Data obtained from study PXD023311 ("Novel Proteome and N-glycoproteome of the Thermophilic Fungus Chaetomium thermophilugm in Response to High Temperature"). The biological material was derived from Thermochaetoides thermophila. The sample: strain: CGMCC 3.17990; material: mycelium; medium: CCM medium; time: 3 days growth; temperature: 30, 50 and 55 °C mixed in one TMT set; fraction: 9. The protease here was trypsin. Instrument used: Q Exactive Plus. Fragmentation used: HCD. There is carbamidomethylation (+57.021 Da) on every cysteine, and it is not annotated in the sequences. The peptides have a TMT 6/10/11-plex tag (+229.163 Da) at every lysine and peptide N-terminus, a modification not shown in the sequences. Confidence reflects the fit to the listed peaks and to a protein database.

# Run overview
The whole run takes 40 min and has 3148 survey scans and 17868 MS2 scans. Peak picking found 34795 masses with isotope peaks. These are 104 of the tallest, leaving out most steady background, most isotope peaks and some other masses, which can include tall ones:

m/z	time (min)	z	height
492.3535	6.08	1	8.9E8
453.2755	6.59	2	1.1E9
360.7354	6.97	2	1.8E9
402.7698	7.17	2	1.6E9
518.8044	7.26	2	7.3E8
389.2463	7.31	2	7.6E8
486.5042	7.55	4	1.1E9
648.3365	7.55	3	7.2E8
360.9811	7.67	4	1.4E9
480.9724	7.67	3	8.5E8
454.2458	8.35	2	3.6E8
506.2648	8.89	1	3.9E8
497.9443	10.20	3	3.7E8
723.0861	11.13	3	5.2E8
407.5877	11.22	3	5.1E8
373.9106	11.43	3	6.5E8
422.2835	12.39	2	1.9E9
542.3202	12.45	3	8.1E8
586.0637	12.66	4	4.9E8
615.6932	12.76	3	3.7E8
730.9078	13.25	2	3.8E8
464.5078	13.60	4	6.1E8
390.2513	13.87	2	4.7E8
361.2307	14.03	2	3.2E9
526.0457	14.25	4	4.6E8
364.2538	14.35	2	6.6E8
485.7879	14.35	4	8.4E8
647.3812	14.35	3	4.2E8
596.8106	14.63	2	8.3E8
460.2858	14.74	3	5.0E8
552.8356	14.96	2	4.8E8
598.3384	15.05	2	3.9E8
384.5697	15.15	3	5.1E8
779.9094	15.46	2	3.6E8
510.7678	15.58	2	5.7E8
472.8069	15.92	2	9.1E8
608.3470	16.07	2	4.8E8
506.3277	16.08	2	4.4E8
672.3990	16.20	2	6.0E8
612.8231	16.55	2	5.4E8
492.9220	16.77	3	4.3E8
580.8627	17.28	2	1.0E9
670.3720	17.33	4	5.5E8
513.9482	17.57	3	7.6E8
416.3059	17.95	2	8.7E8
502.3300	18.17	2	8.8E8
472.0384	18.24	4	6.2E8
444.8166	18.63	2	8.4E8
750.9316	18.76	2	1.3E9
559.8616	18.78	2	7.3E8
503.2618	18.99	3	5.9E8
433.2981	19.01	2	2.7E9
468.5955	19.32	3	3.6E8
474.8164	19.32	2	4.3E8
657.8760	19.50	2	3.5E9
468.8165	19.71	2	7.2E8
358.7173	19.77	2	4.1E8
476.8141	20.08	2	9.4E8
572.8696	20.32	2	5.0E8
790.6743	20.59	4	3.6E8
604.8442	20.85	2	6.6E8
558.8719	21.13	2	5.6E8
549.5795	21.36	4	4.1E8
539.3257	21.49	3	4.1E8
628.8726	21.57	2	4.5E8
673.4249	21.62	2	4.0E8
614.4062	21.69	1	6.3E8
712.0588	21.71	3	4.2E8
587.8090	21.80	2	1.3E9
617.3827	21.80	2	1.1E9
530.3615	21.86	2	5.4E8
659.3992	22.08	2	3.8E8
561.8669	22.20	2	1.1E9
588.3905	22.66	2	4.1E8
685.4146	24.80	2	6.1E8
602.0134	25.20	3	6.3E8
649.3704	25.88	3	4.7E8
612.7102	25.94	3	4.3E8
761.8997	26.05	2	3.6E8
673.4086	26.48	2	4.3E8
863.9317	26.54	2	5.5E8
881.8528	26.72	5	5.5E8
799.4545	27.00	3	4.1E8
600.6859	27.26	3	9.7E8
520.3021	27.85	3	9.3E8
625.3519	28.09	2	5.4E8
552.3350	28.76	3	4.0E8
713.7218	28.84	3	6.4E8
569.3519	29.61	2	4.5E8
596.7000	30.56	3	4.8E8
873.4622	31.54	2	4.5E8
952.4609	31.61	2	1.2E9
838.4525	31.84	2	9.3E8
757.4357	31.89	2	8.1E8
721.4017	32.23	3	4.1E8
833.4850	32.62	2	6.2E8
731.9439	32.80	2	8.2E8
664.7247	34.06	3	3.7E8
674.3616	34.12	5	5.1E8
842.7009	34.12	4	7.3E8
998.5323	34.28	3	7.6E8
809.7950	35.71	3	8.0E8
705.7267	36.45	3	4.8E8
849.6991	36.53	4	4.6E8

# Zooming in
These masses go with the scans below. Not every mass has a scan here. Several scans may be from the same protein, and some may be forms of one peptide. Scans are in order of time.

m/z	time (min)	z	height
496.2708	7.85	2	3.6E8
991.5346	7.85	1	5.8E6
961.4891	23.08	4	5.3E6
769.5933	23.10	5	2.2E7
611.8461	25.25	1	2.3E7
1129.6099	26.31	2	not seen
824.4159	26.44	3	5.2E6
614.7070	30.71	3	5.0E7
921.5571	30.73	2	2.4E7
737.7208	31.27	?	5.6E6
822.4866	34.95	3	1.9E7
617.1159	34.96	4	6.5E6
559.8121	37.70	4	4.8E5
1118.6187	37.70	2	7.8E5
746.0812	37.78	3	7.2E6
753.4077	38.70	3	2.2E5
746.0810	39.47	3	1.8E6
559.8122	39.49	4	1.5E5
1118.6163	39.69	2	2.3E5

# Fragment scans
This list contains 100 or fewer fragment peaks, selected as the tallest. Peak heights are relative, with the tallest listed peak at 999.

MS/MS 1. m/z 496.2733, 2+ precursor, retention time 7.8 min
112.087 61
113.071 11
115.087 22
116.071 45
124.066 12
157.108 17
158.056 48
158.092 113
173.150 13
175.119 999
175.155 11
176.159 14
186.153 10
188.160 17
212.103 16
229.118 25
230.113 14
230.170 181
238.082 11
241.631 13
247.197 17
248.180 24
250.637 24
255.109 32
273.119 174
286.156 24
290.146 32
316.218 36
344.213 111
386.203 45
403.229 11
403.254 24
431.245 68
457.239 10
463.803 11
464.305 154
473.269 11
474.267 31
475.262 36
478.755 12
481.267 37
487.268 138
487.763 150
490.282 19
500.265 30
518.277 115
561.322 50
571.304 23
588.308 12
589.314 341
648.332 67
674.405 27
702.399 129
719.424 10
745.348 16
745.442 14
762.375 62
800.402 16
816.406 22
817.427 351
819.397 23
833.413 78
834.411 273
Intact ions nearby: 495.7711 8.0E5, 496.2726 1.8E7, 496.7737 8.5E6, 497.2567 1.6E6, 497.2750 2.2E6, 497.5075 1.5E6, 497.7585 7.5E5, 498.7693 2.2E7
ID: NSSALDR
Reliability: 99%
Alternative assignments: none found
Protein: Aspartate aminotransferase (CTHT_0000600, G0RYU4, Chaetomium thermophilum)
Labelled peaks:
112.087,imm(R-NH3)
157.108,y1-H2O
158.092,y1-NH3
175.119,y1
229.118,int(LD)
230.170,cleaved tag
273.119,y2-NH3
290.146,y2
316.218,a1
344.213,b1
386.203,y3-NH3
403.229,y3
403.254,a2
431.245,b2
457.239,y4-NH3
474.267,y4
487.268,prec-H2O(2+)
487.763,prec-NH3(2+)
490.282,a3
500.265,b3-H2O
518.277,b3
561.322,a4
571.304,b4-H2O
589.314,b4
648.332,y6
674.405,a5
702.399,b5
800.402,b6-NH3
817.427,b6

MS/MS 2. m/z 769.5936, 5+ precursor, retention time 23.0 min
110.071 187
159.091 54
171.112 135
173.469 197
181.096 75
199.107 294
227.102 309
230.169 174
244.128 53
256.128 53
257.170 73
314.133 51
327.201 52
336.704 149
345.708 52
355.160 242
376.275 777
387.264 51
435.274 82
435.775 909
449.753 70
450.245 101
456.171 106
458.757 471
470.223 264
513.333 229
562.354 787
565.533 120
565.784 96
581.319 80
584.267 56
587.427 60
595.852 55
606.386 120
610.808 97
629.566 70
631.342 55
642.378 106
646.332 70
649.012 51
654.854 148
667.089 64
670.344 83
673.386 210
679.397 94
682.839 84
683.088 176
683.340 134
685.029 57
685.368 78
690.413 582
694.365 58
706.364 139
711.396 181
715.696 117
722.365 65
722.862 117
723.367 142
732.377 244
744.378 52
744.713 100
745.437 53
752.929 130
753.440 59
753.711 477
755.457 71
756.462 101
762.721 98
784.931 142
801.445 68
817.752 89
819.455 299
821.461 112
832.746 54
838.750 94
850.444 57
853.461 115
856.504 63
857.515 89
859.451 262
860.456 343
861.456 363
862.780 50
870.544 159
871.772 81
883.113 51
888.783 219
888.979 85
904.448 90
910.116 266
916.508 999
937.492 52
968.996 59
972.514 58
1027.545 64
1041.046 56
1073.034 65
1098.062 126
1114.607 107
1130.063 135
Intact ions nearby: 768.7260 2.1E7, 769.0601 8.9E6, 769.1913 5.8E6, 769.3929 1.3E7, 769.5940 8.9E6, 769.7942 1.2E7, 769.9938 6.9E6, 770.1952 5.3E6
ID: KAPN(+0.98)GSM(+15.99)FLFHACAHNPTGVDPTPEQWK selected as M+2
Reliability: 90%
Alternative assignments: none found
Protein: Aspartate aminotransferase (CTHT_0000600, G0RYU4, Chaetomium thermophilum)
Labelled peaks:
110.071,imm(H)
159.091,imm(W)
171.112,int(PT-CO)
181.096,int(PT-H2O)
199.107,int(PT)
227.102,int(PE)
230.169,cleaved tag
256.128,int(PTG)
314.133,int(DPT)
345.708,y3(2+)
355.160,int(PEQ)
376.275,y1
435.775,b4(2+)
449.753,y5-H2O(2+)
450.245,y5-NH3(2+)
458.757,y5(2+)
470.223,int(PTGVD)
562.354,y2
581.319,b7(2+)
587.427,b1
646.332,b13(3+)
654.854,b8(2+)
673.386,y3-NH3
690.413,y3
711.396,b9(2+)
715.696,b15(3+)
753.711,b16(3+)
784.931,b10(2+)
801.445,y4-H2O
819.455,y4
838.750,b19(3+)
853.461,b11(2+)
870.544,b4
871.772,b20(3+)
888.979,b12(2+)
910.116,b21(3+)
916.508,y5
968.996,b13(2+)
1073.034,b15(2+)
1114.607,y7
1130.063,b16(2+)

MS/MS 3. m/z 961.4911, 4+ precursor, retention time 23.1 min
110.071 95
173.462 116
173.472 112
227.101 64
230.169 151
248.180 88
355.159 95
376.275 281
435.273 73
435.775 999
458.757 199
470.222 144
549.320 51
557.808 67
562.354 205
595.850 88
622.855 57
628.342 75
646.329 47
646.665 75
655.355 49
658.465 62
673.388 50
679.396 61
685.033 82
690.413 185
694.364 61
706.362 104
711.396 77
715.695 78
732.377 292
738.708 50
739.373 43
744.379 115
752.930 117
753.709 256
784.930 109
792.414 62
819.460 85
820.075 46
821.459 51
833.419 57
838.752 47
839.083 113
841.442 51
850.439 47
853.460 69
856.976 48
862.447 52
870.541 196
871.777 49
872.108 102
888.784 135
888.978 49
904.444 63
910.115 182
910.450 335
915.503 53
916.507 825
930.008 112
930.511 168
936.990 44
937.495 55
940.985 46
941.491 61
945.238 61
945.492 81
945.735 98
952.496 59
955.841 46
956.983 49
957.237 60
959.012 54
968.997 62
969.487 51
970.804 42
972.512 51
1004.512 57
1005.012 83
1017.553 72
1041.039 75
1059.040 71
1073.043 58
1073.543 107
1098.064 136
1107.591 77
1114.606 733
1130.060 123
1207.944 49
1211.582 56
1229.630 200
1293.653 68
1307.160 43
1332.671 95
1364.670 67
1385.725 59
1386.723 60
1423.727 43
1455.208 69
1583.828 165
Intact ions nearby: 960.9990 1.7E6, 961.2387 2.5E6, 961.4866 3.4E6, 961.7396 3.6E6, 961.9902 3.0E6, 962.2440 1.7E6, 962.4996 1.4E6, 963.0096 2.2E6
ID: KAPN(+0.98)GSM(+15.99)FLFHACAHNPTGVDPTPEQWK selected as M+1
Reliability: 90%
Alternative assignments: none found
Protein: Aspartate aminotransferase (CTHT_0000600, G0RYU4, Chaetomium thermophilum)
Labelled peaks:
110.071,imm(H)
227.101,int(PE)
230.169,cleaved tag
355.159,int(PEQ)
376.275,y1
435.775,b4(2+)
458.757,y5(2+)
470.222,int(PTGVD)
557.808,y7(2+)
562.354,y2
646.329,b13(3+)
646.665,b13(3+) iso1
658.465,b2
673.388,y3-NH3
690.413,y3
711.396,b9(2+)
715.695,b15(3+)
753.709,b16(3+)
784.930,b10(2+)
792.414,y12(2+)
819.460,y4
838.752,b19(3+)
839.083,b19(3+) iso1
853.460,b11(2+)
870.541,b4
871.777,b20(3+)
872.108,b20(3+) iso1
888.978,b12(2+)
910.115,b21(3+)
910.450,b21(3+) iso1
916.507,y5
945.238,prec-CH4SO(4+)
945.492,prec-CH4SO(4+) iso1
945.735,prec-CH4SO(4+) iso2
956.983,prec-NH3(4+)
957.237,prec-NH3(4+) iso1
968.997,b13(2+)
1004.512,b14(2+)
1005.012,b14(2+) iso1
1017.553,y6
1073.043,b15(2+)
1073.543,b15(2+) iso1
1114.606,y7
1130.060,b16(2+)
1229.630,y8
1307.160,b20(2+)
1364.670,b21(2+)
1385.725,y10
1386.723,y10 iso1
1455.208,b23-NH3(2+)
1583.828,y12

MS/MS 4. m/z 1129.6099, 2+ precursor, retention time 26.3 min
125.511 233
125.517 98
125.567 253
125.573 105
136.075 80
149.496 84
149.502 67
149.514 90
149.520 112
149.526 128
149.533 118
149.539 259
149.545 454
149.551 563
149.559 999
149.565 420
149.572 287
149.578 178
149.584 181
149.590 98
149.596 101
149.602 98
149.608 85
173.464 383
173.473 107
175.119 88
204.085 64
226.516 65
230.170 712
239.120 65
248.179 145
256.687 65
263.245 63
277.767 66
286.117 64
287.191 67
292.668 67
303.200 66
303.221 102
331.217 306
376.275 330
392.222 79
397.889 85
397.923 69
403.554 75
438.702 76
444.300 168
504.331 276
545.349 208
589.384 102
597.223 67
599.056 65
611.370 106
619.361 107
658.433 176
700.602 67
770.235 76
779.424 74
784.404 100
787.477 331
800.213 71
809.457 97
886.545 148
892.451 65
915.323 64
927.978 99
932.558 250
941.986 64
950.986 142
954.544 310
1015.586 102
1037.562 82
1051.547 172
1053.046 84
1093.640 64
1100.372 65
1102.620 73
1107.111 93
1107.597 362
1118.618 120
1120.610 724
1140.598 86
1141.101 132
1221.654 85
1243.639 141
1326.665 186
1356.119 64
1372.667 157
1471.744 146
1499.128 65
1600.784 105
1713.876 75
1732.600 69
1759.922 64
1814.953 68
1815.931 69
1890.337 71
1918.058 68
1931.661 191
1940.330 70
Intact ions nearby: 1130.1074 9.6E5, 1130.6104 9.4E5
ID: TITLEVESSDTIENVK, carrying a sodium ion in place of a proton (+21.982 Da) at an undetermined site
Reliability: 90%
Alternative assignments: none found
Protein: Putative ribosomal protein (CTHT_0029790, G0S8G4, Chaetomium thermophilum)
Labelled peaks:
230.170,cleaved tag
303.221,a1
331.217,b1
376.275,y1
444.300,b2
545.349,b3
589.384,y3
658.433,b4
787.477,b5
886.545,b6
932.558,y6
1015.586,b7
1051.547,y7-H2O
1102.620,b8
1120.610,prec-H2O(2+)
1243.639,y9
1326.665,b10
1372.667,y10
1471.744,y11
1600.784,y12
1713.876,y13

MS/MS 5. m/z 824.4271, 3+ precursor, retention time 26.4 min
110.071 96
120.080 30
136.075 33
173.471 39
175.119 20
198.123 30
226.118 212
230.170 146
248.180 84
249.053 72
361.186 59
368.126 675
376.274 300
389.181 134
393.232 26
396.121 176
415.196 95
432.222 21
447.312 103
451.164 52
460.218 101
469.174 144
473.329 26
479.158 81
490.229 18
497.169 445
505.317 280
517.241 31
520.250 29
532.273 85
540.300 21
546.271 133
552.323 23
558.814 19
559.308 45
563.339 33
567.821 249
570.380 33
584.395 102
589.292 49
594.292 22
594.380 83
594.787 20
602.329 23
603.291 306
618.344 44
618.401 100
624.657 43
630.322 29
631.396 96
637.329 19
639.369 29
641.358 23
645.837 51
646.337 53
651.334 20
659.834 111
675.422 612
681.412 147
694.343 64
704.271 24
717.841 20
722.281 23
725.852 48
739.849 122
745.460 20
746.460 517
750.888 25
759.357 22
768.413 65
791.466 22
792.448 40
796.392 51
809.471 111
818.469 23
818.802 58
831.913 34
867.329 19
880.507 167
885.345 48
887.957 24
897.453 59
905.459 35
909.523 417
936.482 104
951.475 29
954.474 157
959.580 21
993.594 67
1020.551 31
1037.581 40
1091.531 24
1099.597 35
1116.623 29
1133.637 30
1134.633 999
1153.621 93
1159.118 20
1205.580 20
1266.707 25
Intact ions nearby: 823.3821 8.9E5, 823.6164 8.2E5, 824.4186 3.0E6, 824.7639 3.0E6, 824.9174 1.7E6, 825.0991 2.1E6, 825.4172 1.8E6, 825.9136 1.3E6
ID: YFVEQ(+0.98)GHNICLAQSFAK
Reliability: 99%
Alternative assignments: none found
Protein: Aspartate aminotransferase (CTHT_0000600, G0RYU4, Chaetomium thermophilum)
Labelled peaks:
110.071,imm(H)
120.080,imm(F)
136.075,imm(Y)
230.170,cleaved tag
376.274,y1
393.232,b1
447.312,y2
540.300,b2
546.271,b7(2+)
594.292,b8-H2O(2+)
594.380,y3
603.291,b8(2+)
639.369,b3
659.834,b9(2+)
681.412,y4
739.849,b10(2+)
750.888,y11-NH3(2+)
768.413,b4
791.466,y5-H2O
792.448,y5-NH3
796.392,b11(2+)
809.471,y5
831.913,b12(2+)
880.507,y6
897.453,b5
954.474,b6
993.594,y7
1091.531,b7
1153.621,y8
1205.580,b8
1266.707,y9

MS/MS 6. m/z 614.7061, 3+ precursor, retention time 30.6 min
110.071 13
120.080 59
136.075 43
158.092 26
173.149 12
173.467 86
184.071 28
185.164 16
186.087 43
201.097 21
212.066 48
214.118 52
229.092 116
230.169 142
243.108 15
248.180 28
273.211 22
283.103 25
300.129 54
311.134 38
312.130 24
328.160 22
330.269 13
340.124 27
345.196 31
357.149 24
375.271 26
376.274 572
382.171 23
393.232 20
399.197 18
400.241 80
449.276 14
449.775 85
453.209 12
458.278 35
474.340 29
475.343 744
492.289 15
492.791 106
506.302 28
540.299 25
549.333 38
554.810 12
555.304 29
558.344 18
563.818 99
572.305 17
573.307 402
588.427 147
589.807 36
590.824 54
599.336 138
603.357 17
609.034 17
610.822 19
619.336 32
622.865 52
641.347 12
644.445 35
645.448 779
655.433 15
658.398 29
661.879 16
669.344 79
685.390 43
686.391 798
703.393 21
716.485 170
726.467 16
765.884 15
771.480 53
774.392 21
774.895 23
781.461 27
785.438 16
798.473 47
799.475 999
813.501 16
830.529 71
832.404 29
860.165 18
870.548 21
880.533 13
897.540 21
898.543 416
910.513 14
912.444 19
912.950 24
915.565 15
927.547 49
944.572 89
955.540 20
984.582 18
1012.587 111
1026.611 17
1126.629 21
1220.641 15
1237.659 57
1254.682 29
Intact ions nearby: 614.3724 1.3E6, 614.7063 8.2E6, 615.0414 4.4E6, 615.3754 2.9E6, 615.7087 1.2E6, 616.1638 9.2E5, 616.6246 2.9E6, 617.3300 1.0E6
ID: DIDILVNNAGLVK
Reliability: 99%
Alternative assignments: none found
Protein: Major facilitator superfamily (MFS) profile domain-containing protein (CTHT_0033850, G0S5W4, Chaetomium thermophilum)
Labelled peaks:
158.092,int(NA-CO)
186.087,int(NA)
201.097,int(NN-CO)
214.118,int(VN)
229.092,int(NN)
230.169,cleaved tag
243.108,int(NAG)
300.129,int(NNA)
328.160,int(VNN)
345.196,b1
357.149,int(NNAG)
376.274,y1
399.197,int(VNNA)
458.278,b2
475.343,y2
573.307,b3
588.427,y3
609.034,prec-NH3(3+)
645.448,y4
658.398,a4
686.391,b4
716.485,y5
771.480,a5
781.461,b5-H2O
799.475,b5
813.501,y6-NH3
830.529,y6
870.548,a6
880.533,b6-H2O
898.543,b6
927.547,y7-NH3
944.572,y7
1012.587,b7
1026.611,y8-NH3
1126.629,b8
1237.659,b10-NH3
1254.682,b10

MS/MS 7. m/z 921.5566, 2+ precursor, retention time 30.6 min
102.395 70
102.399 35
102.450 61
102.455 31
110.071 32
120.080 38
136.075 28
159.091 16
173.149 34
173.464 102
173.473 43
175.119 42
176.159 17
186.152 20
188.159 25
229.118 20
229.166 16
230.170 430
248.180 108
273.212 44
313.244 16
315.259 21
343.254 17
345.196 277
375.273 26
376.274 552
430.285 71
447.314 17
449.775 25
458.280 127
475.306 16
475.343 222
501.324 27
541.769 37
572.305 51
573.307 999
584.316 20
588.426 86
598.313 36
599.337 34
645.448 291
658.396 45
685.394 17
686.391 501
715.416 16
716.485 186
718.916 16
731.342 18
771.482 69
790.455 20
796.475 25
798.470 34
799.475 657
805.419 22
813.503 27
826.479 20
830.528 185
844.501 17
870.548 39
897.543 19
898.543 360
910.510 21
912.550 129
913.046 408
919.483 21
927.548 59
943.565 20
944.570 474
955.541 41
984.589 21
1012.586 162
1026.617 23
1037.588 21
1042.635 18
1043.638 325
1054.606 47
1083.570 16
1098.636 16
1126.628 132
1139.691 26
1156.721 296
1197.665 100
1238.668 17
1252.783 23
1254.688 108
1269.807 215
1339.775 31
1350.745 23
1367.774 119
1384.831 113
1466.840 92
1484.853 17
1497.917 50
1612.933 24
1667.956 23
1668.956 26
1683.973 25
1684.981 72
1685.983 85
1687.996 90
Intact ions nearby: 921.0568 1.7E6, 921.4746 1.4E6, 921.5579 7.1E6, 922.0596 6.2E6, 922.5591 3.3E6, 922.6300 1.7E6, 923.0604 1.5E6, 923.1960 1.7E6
The same neutral mass as scan 6, in a different charge state and at about the same time. The peaks in common include that scan's b10, y1, y2, y3, y4, y5, y6 and y7.
ID: DIDILVNNAGLVK
Reliability: 99%
Alternative assignments: none found
Protein: Major facilitator superfamily (MFS) profile domain-containing protein (CTHT_0033850, G0S5W4, Chaetomium thermophilum)
Labelled peaks:
229.118,int(ID)
230.170,cleaved tag
345.196,b1
376.274,y1
430.285,a2
458.280,b2
475.343,y2
573.307,b3
588.426,y3
645.448,y4
658.396,a4
686.391,b4
716.485,y5
771.482,a5
799.475,b5
813.503,y6-NH3
830.528,y6
870.548,a6
898.543,b6
912.550,prec-H2O(2+)
913.046,prec-NH3(2+)
927.548,y7-NH3
944.570,y7
984.589,a7
1012.586,b7
1026.617,y8-NH3
1043.638,y8
1098.636,a8
1126.628,b8
1139.691,y9-NH3
1156.721,y9
1197.665,b9
1252.783,y10-NH3
1254.688,b10
1269.807,y10
1339.775,a11
1350.745,b11-NH3
1367.774,b11
1384.831,y11
1466.840,b12
1497.917,y12

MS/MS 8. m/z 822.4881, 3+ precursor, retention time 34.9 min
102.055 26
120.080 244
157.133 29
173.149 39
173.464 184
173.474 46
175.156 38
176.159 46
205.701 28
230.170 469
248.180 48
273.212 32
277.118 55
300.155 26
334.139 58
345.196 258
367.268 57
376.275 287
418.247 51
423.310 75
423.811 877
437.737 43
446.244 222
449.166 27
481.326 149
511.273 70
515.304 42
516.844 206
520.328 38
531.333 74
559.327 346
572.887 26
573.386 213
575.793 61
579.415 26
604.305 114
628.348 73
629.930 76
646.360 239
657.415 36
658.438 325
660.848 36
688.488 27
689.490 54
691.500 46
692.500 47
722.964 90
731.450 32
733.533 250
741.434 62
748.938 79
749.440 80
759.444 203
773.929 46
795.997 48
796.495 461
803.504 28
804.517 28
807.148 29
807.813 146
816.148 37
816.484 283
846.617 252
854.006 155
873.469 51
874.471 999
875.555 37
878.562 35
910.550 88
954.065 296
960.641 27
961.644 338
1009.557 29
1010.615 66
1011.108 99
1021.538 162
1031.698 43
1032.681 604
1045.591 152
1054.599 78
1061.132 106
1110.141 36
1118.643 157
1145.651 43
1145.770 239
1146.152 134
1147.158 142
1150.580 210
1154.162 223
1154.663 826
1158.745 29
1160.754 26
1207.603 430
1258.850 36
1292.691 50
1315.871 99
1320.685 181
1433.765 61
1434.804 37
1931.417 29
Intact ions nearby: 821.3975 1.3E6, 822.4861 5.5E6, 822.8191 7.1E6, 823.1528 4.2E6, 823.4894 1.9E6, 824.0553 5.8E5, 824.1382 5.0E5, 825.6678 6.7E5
ID: DTISLDFEGLIADIKK
Reliability: 99%
Alternative assignments: none found
Protein: Aspartate aminotransferase (CTHT_0000600, G0RYU4, Chaetomium thermophilum)
Labelled peaks:
102.055,imm(E)
120.080,imm(F)
230.170,cleaved tag
277.118,int(FE)
300.155,int(EGL)
334.139,int(FEG)
345.196,b1
367.268,y2(2+)
376.275,y1
418.247,a2
423.811,y3(2+)
446.244,b2
449.166,int(DFEG)
481.326,y4(2+)
516.844,y5(2+)
531.333,a3
559.327,b3
573.386,y6(2+)
628.348,b4-H2O
629.930,y7(2+)
646.360,b4
657.415,int(ADIK)
658.438,y8(2+)
722.964,y9(2+)
731.450,a5
733.533,y2
741.434,b5-H2O
759.444,b5
796.495,y10(2+)
816.484,prec-H2O(3+)
846.617,y3
854.006,y11(2+)
874.471,b6
910.550,y12(2+)
954.065,y13(2+)
961.644,y4
1010.615,y14(2+)
1021.538,b7
1032.681,y5
1045.591,b15(2+)
1061.132,y15(2+)
1145.770,y6
1150.580,b8
1207.603,b9
1258.850,y7
1292.691,a10
1315.871,y8
1320.685,b10
1433.765,b11

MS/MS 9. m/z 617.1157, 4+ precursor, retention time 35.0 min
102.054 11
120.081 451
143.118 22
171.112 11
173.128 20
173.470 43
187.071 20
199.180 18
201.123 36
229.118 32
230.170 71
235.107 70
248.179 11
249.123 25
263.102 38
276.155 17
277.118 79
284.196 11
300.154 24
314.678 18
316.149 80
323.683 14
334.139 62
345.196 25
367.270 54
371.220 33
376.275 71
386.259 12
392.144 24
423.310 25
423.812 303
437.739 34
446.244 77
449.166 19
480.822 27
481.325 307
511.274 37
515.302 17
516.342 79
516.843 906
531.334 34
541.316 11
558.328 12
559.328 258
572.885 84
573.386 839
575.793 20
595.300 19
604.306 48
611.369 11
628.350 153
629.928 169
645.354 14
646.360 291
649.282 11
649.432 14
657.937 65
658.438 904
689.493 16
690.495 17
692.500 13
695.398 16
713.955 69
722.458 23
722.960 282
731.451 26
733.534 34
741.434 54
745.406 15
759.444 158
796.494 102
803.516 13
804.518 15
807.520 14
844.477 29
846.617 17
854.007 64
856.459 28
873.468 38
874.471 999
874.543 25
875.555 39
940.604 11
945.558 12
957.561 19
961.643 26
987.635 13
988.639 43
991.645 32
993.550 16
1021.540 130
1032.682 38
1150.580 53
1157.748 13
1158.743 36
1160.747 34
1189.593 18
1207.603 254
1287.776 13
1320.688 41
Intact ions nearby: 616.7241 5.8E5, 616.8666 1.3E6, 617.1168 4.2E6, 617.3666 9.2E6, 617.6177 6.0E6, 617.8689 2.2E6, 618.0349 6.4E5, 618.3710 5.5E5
Same neutral mass as scan 8, in a different charge state and at about the same time. Shared peaks include scan 8's y5, y5(2+), y6(2+), y7(2+), y8(2+), y9(2+), y10(2+) and y11(2+).
ID: DTISLDFEGLIADIKK
Reliability: 99%
Alternative assignments: none found
Protein: Aspartate aminotransferase (CTHT_0000600, G0RYU4, Chaetomium thermophilum)
Labelled peaks:
102.054,imm(E)
120.081,imm(F)
143.118,int(GL-CO)
171.112,int(GL)
173.128,int(IS-CO)
187.071,int(EG)
201.123,int(IS)
229.118,int(LD)
230.170,cleaved tag
235.107,int(DF-CO)
249.123,int(FE-CO)
263.102,int(DF)
277.118,int(FE)
284.196,int(GLI)
300.154,int(EGL)
316.149,int(SLD)
334.139,int(FEG)
345.196,b1
367.270,y2(2+)
376.275,y1
392.144,int(DFE)
423.812,y3(2+)
446.244,b2
449.166,int(DFEG)
481.325,y4(2+)
516.843,y5(2+)
531.334,y10(3+)
541.316,b3-H2O
559.328,b3
573.386,y6(2+)
628.350,b4-H2O
629.928,y7(2+)
646.360,b4
649.432,y8-H2O(2+)
658.438,y8(2+)
713.955,y9-H2O(2+)
722.960,y9(2+)
731.451,a5
733.534,y2
741.434,b5-H2O
759.444,b5
796.494,y10(2+)
846.617,y3
854.007,y11(2+)
856.459,b6-H2O
874.471,b6
945.558,y13-NH3(2+)
961.643,y4
993.550,a7
1021.540,b7
1032.682,y5
1150.580,b8
1189.593,b9-H2O
1207.603,b9
1320.688,b10

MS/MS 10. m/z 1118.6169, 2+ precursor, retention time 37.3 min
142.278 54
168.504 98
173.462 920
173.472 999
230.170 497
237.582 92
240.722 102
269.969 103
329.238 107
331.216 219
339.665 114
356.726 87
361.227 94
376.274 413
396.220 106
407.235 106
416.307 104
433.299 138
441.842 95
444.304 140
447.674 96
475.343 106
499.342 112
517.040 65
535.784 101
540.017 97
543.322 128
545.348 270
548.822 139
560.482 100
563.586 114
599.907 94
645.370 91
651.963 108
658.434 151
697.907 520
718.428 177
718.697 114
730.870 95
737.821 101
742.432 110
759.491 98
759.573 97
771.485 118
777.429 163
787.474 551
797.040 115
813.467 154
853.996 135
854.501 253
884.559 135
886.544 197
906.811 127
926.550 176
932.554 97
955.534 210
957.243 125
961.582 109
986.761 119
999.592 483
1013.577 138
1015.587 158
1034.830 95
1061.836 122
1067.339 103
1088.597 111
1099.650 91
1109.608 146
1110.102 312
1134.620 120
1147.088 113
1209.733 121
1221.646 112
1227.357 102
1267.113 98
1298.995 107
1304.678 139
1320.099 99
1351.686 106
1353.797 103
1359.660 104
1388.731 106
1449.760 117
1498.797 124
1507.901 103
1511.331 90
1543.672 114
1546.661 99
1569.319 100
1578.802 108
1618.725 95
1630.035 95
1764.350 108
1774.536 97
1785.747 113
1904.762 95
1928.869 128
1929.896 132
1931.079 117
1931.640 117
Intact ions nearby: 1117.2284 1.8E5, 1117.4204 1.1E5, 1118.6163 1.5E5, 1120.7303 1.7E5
Compared with scan 4, the neutral mass is about 21.99 Da lighter. Recurring here: that scan's b2, b3, b4, b5, b6, b7, y1 and y6. Shifted by that mass: that scan's b10 to 1304.678, y9 to 1221.646, y11 to 1449.760, y12 to 1578.802.
ID: TITLEVESSDTIENVK
Reliability: 99%
Alternative assignments: none found
Protein: Putative ribosomal protein (CTHT_0029790, G0S8G4, Chaetomium thermophilum)
Labelled peaks:
230.170,cleaved tag
331.216,b1
376.274,y1
416.307,a2
444.304,b2
475.343,y2
545.348,b3
658.434,b4
718.428,y4
787.474,b5
886.544,b6
932.554,y6
1015.587,b7
1109.608,prec-H2O(2+)
1110.102,prec-NH3(2+)
1134.620,y8
1221.646,y9
1304.678,b10
1449.760,y11
1578.802,y12

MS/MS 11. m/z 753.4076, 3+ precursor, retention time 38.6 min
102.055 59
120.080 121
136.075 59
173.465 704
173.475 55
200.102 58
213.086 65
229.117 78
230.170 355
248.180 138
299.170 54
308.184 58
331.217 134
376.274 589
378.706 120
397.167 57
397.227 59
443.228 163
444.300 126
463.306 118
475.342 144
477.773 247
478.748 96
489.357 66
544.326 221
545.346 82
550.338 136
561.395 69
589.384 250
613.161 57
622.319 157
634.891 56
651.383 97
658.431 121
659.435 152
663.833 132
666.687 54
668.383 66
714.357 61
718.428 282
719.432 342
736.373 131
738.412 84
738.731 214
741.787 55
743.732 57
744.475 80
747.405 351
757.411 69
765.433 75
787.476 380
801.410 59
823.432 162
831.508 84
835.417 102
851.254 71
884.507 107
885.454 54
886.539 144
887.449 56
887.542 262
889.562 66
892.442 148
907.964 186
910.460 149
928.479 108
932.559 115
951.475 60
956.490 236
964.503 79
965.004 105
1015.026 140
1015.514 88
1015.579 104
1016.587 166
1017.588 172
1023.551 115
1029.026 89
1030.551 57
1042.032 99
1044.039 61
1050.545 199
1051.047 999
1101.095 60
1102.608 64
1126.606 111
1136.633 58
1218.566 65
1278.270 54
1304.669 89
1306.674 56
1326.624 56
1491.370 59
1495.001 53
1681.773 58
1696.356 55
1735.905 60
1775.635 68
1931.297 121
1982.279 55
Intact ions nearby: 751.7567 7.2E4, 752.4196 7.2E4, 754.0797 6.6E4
The same neutral mass as scan 4, in a different charge state, but 12 min later. Recurring here: scan 4's b4, b5, b6, b7, b8, y1, y3 and y6.
ID: TITLEVESSDTIENVK, carrying a sodium ion in place of a proton (+21.982 Da) at an undetermined site
Reliability: 90%
Alternative assignments: none found
Protein: Putative ribosomal protein (CTHT_0029790, G0S8G4, Chaetomium thermophilum)
Labelled peaks:
102.055,imm(E)
230.170,cleaved tag
331.217,b1
376.274,y1
444.300,b2
475.342,y2
545.346,b3
589.384,y3
622.319,y9(2+)
658.431,b4
718.428,y4
736.373,y11(2+)
747.405,prec-H2O(3+)
787.476,b5
831.508,y5
886.539,b6
907.964,y14(2+)
932.559,y6
964.503,y15(2+)
965.004,y15(2+) iso1
1015.579,b7
1102.608,b8

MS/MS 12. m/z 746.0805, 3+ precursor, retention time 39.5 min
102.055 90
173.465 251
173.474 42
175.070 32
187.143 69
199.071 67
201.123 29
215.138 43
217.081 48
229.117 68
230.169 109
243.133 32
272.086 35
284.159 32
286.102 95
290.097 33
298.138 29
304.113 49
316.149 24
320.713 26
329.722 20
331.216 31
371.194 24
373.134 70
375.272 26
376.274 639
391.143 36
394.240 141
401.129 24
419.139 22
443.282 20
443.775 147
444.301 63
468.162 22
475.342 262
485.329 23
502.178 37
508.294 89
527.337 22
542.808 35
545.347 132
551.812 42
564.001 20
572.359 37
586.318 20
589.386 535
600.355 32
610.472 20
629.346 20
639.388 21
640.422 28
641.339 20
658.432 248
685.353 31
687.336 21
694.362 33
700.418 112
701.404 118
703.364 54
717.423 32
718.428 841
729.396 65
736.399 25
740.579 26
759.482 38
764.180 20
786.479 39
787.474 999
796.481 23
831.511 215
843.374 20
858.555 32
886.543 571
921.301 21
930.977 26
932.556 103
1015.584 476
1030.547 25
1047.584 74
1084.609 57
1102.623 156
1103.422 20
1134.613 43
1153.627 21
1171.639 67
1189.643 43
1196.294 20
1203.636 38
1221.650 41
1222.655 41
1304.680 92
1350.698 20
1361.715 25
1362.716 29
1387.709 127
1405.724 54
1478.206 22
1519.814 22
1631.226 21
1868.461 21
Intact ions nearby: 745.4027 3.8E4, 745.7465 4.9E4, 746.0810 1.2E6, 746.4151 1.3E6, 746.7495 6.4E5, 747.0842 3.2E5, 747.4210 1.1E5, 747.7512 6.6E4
Same neutral mass as scan 10, in a different charge state, but 2 min later. Recurring here: scan 10's b7, b10, y1, y2, y4, y6, y8 and y9.
ID: TITLEVESSDTIENVK
Reliability: 99%
Alternative assignments: none found
Protein: Putative ribosomal protein (CTHT_0029790, G0S8G4, Chaetomium thermophilum)
Labelled peaks:
102.055,imm(E)
175.070,int(SS)
187.143,int(IT-CO)
199.071,int(ES-H2O)
201.123,int(EV-CO)
215.138,int(IT)
217.081,int(ES)
229.117,int(EV)
230.169,cleaved tag
243.133,int(LE)
272.086,int(SSD-H2O)
286.102,int(ESS-H2O)
290.097,int(SSD)
298.138,int(VES-H2O)
304.113,int(ESS)
316.149,int(VES)
331.216,b1
376.274,y1
391.143,int(SSDT)
419.139,int(ESSD)
444.301,b2
475.342,y2
527.337,b3-H2O
545.347,b3
572.359,y3-NH3
589.386,y3
640.422,b4-H2O
658.432,b4
700.418,y4-H2O
701.404,y4-NH3
718.428,y4
759.482,a5
787.474,b5
831.511,y5
886.543,b6
932.556,y6
1015.584,b7
1047.584,y7
1084.609,b8-H2O
1102.623,b8
1134.613,y8
1171.639,b9-H2O
1189.643,b9
1203.636,y9-H2O
1221.650,y9
1222.655,y9 iso1
1304.680,b10
1350.698,y10
1387.709,b11-H2O
1405.724,b11

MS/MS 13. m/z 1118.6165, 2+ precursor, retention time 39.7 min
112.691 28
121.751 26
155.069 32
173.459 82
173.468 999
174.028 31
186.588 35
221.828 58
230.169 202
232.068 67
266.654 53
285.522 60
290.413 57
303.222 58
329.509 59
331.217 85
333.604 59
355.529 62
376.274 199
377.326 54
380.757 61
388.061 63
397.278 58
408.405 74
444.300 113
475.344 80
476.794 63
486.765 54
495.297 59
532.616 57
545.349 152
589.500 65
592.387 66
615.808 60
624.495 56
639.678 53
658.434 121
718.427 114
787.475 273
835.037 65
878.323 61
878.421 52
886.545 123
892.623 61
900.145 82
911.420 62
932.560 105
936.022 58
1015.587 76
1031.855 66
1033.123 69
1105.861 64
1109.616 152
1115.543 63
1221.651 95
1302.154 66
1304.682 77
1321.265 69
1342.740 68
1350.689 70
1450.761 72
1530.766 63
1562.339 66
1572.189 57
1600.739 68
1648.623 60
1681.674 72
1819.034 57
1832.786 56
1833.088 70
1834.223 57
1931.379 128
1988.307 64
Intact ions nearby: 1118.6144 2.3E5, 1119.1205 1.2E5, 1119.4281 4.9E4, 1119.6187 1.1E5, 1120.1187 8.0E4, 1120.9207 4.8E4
The same precursor as scan 10, but 2 min later. Shared peaks include that scan's b6, b7, b10, y1, y2, y4, y6 and y9.
ID: TITLEVESSDTIENVK
Reliability: 99%
Alternative assignments: none found
Protein: Putative ribosomal protein (CTHT_0029790, G0S8G4, Chaetomium thermophilum)
Labelled peaks:
230.169,cleaved tag
303.222,a1
331.217,b1
376.274,y1
444.300,b2
475.344,y2
545.349,b3
658.434,b4
718.427,y4
787.475,b5
886.545,b6
932.560,y6
1015.587,b7
1109.616,prec-H2O(2+)
1221.651,y9
1304.682,b10
1350.689,y10

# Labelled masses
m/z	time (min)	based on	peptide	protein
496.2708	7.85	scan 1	NSSALDR	Aspartate aminotransferase (G0RYU4)
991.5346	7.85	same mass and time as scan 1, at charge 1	NSSALDR	Aspartate aminotransferase (G0RYU4)
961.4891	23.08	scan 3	KAPN(+0.98)GSM(+15.99)FLFHACAHNPTGVDPTPEQWK selected as M+1	Aspartate aminotransferase (G0RYU4)
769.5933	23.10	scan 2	KAPN(+0.98)GSM(+15.99)FLFHACAHNPTGVDPTPEQWK selected as M+2	Aspartate aminotransferase (G0RYU4)
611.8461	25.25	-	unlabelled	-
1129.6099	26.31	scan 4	TITLEVESSDTIENVK with a sodium ion in place of a proton (+21.982 Da); the site is not settled	Putative ribosomal protein (G0S8G4)
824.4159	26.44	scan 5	YFVEQ(+0.98)GHNICLAQSFAK	Aspartate aminotransferase (G0RYU4)
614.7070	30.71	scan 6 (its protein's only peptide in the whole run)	DIDILVNNAGLVK	Major facilitator superfamily (MFS) profile domain-containing protein (G0S5W4) (rests on one peptide)
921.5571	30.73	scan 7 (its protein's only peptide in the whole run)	DIDILVNNAGLVK	Major facilitator superfamily (MFS) profile domain-containing protein (G0S5W4) (rests on one peptide)
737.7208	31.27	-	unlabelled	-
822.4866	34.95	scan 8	DTISLDFEGLIADIKK	Aspartate aminotransferase (G0RYU4)
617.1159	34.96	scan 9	DTISLDFEGLIADIKK	Aspartate aminotransferase (G0RYU4)
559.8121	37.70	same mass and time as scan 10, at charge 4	TITLEVESSDTIENVK	Putative ribosomal protein (G0S8G4)
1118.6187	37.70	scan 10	TITLEVESSDTIENVK	Putative ribosomal protein (G0S8G4)
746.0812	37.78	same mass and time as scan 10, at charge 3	TITLEVESSDTIENVK	Putative ribosomal protein (G0S8G4)
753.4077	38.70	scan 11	TITLEVESSDTIENVK + a sodium ion in place of a proton (+21.982 Da) (site open)	Putative ribosomal protein (G0S8G4)
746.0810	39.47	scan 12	TITLEVESSDTIENVK	Putative ribosomal protein (G0S8G4)
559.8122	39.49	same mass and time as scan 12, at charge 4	TITLEVESSDTIENVK	Putative ribosomal protein (G0S8G4)
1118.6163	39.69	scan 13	TITLEVESSDTIENVK	Putative ribosomal protein (G0S8G4)

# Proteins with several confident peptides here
- Scans 1, 2, 3, 5, 8 and 9: 4 peptides of Aspartate aminotransferase (CTHT_0000600, G0RYU4, Chaetomium thermophilum). These scans cover residues 110-116, 176-218 and 254-270 of its 421 residues.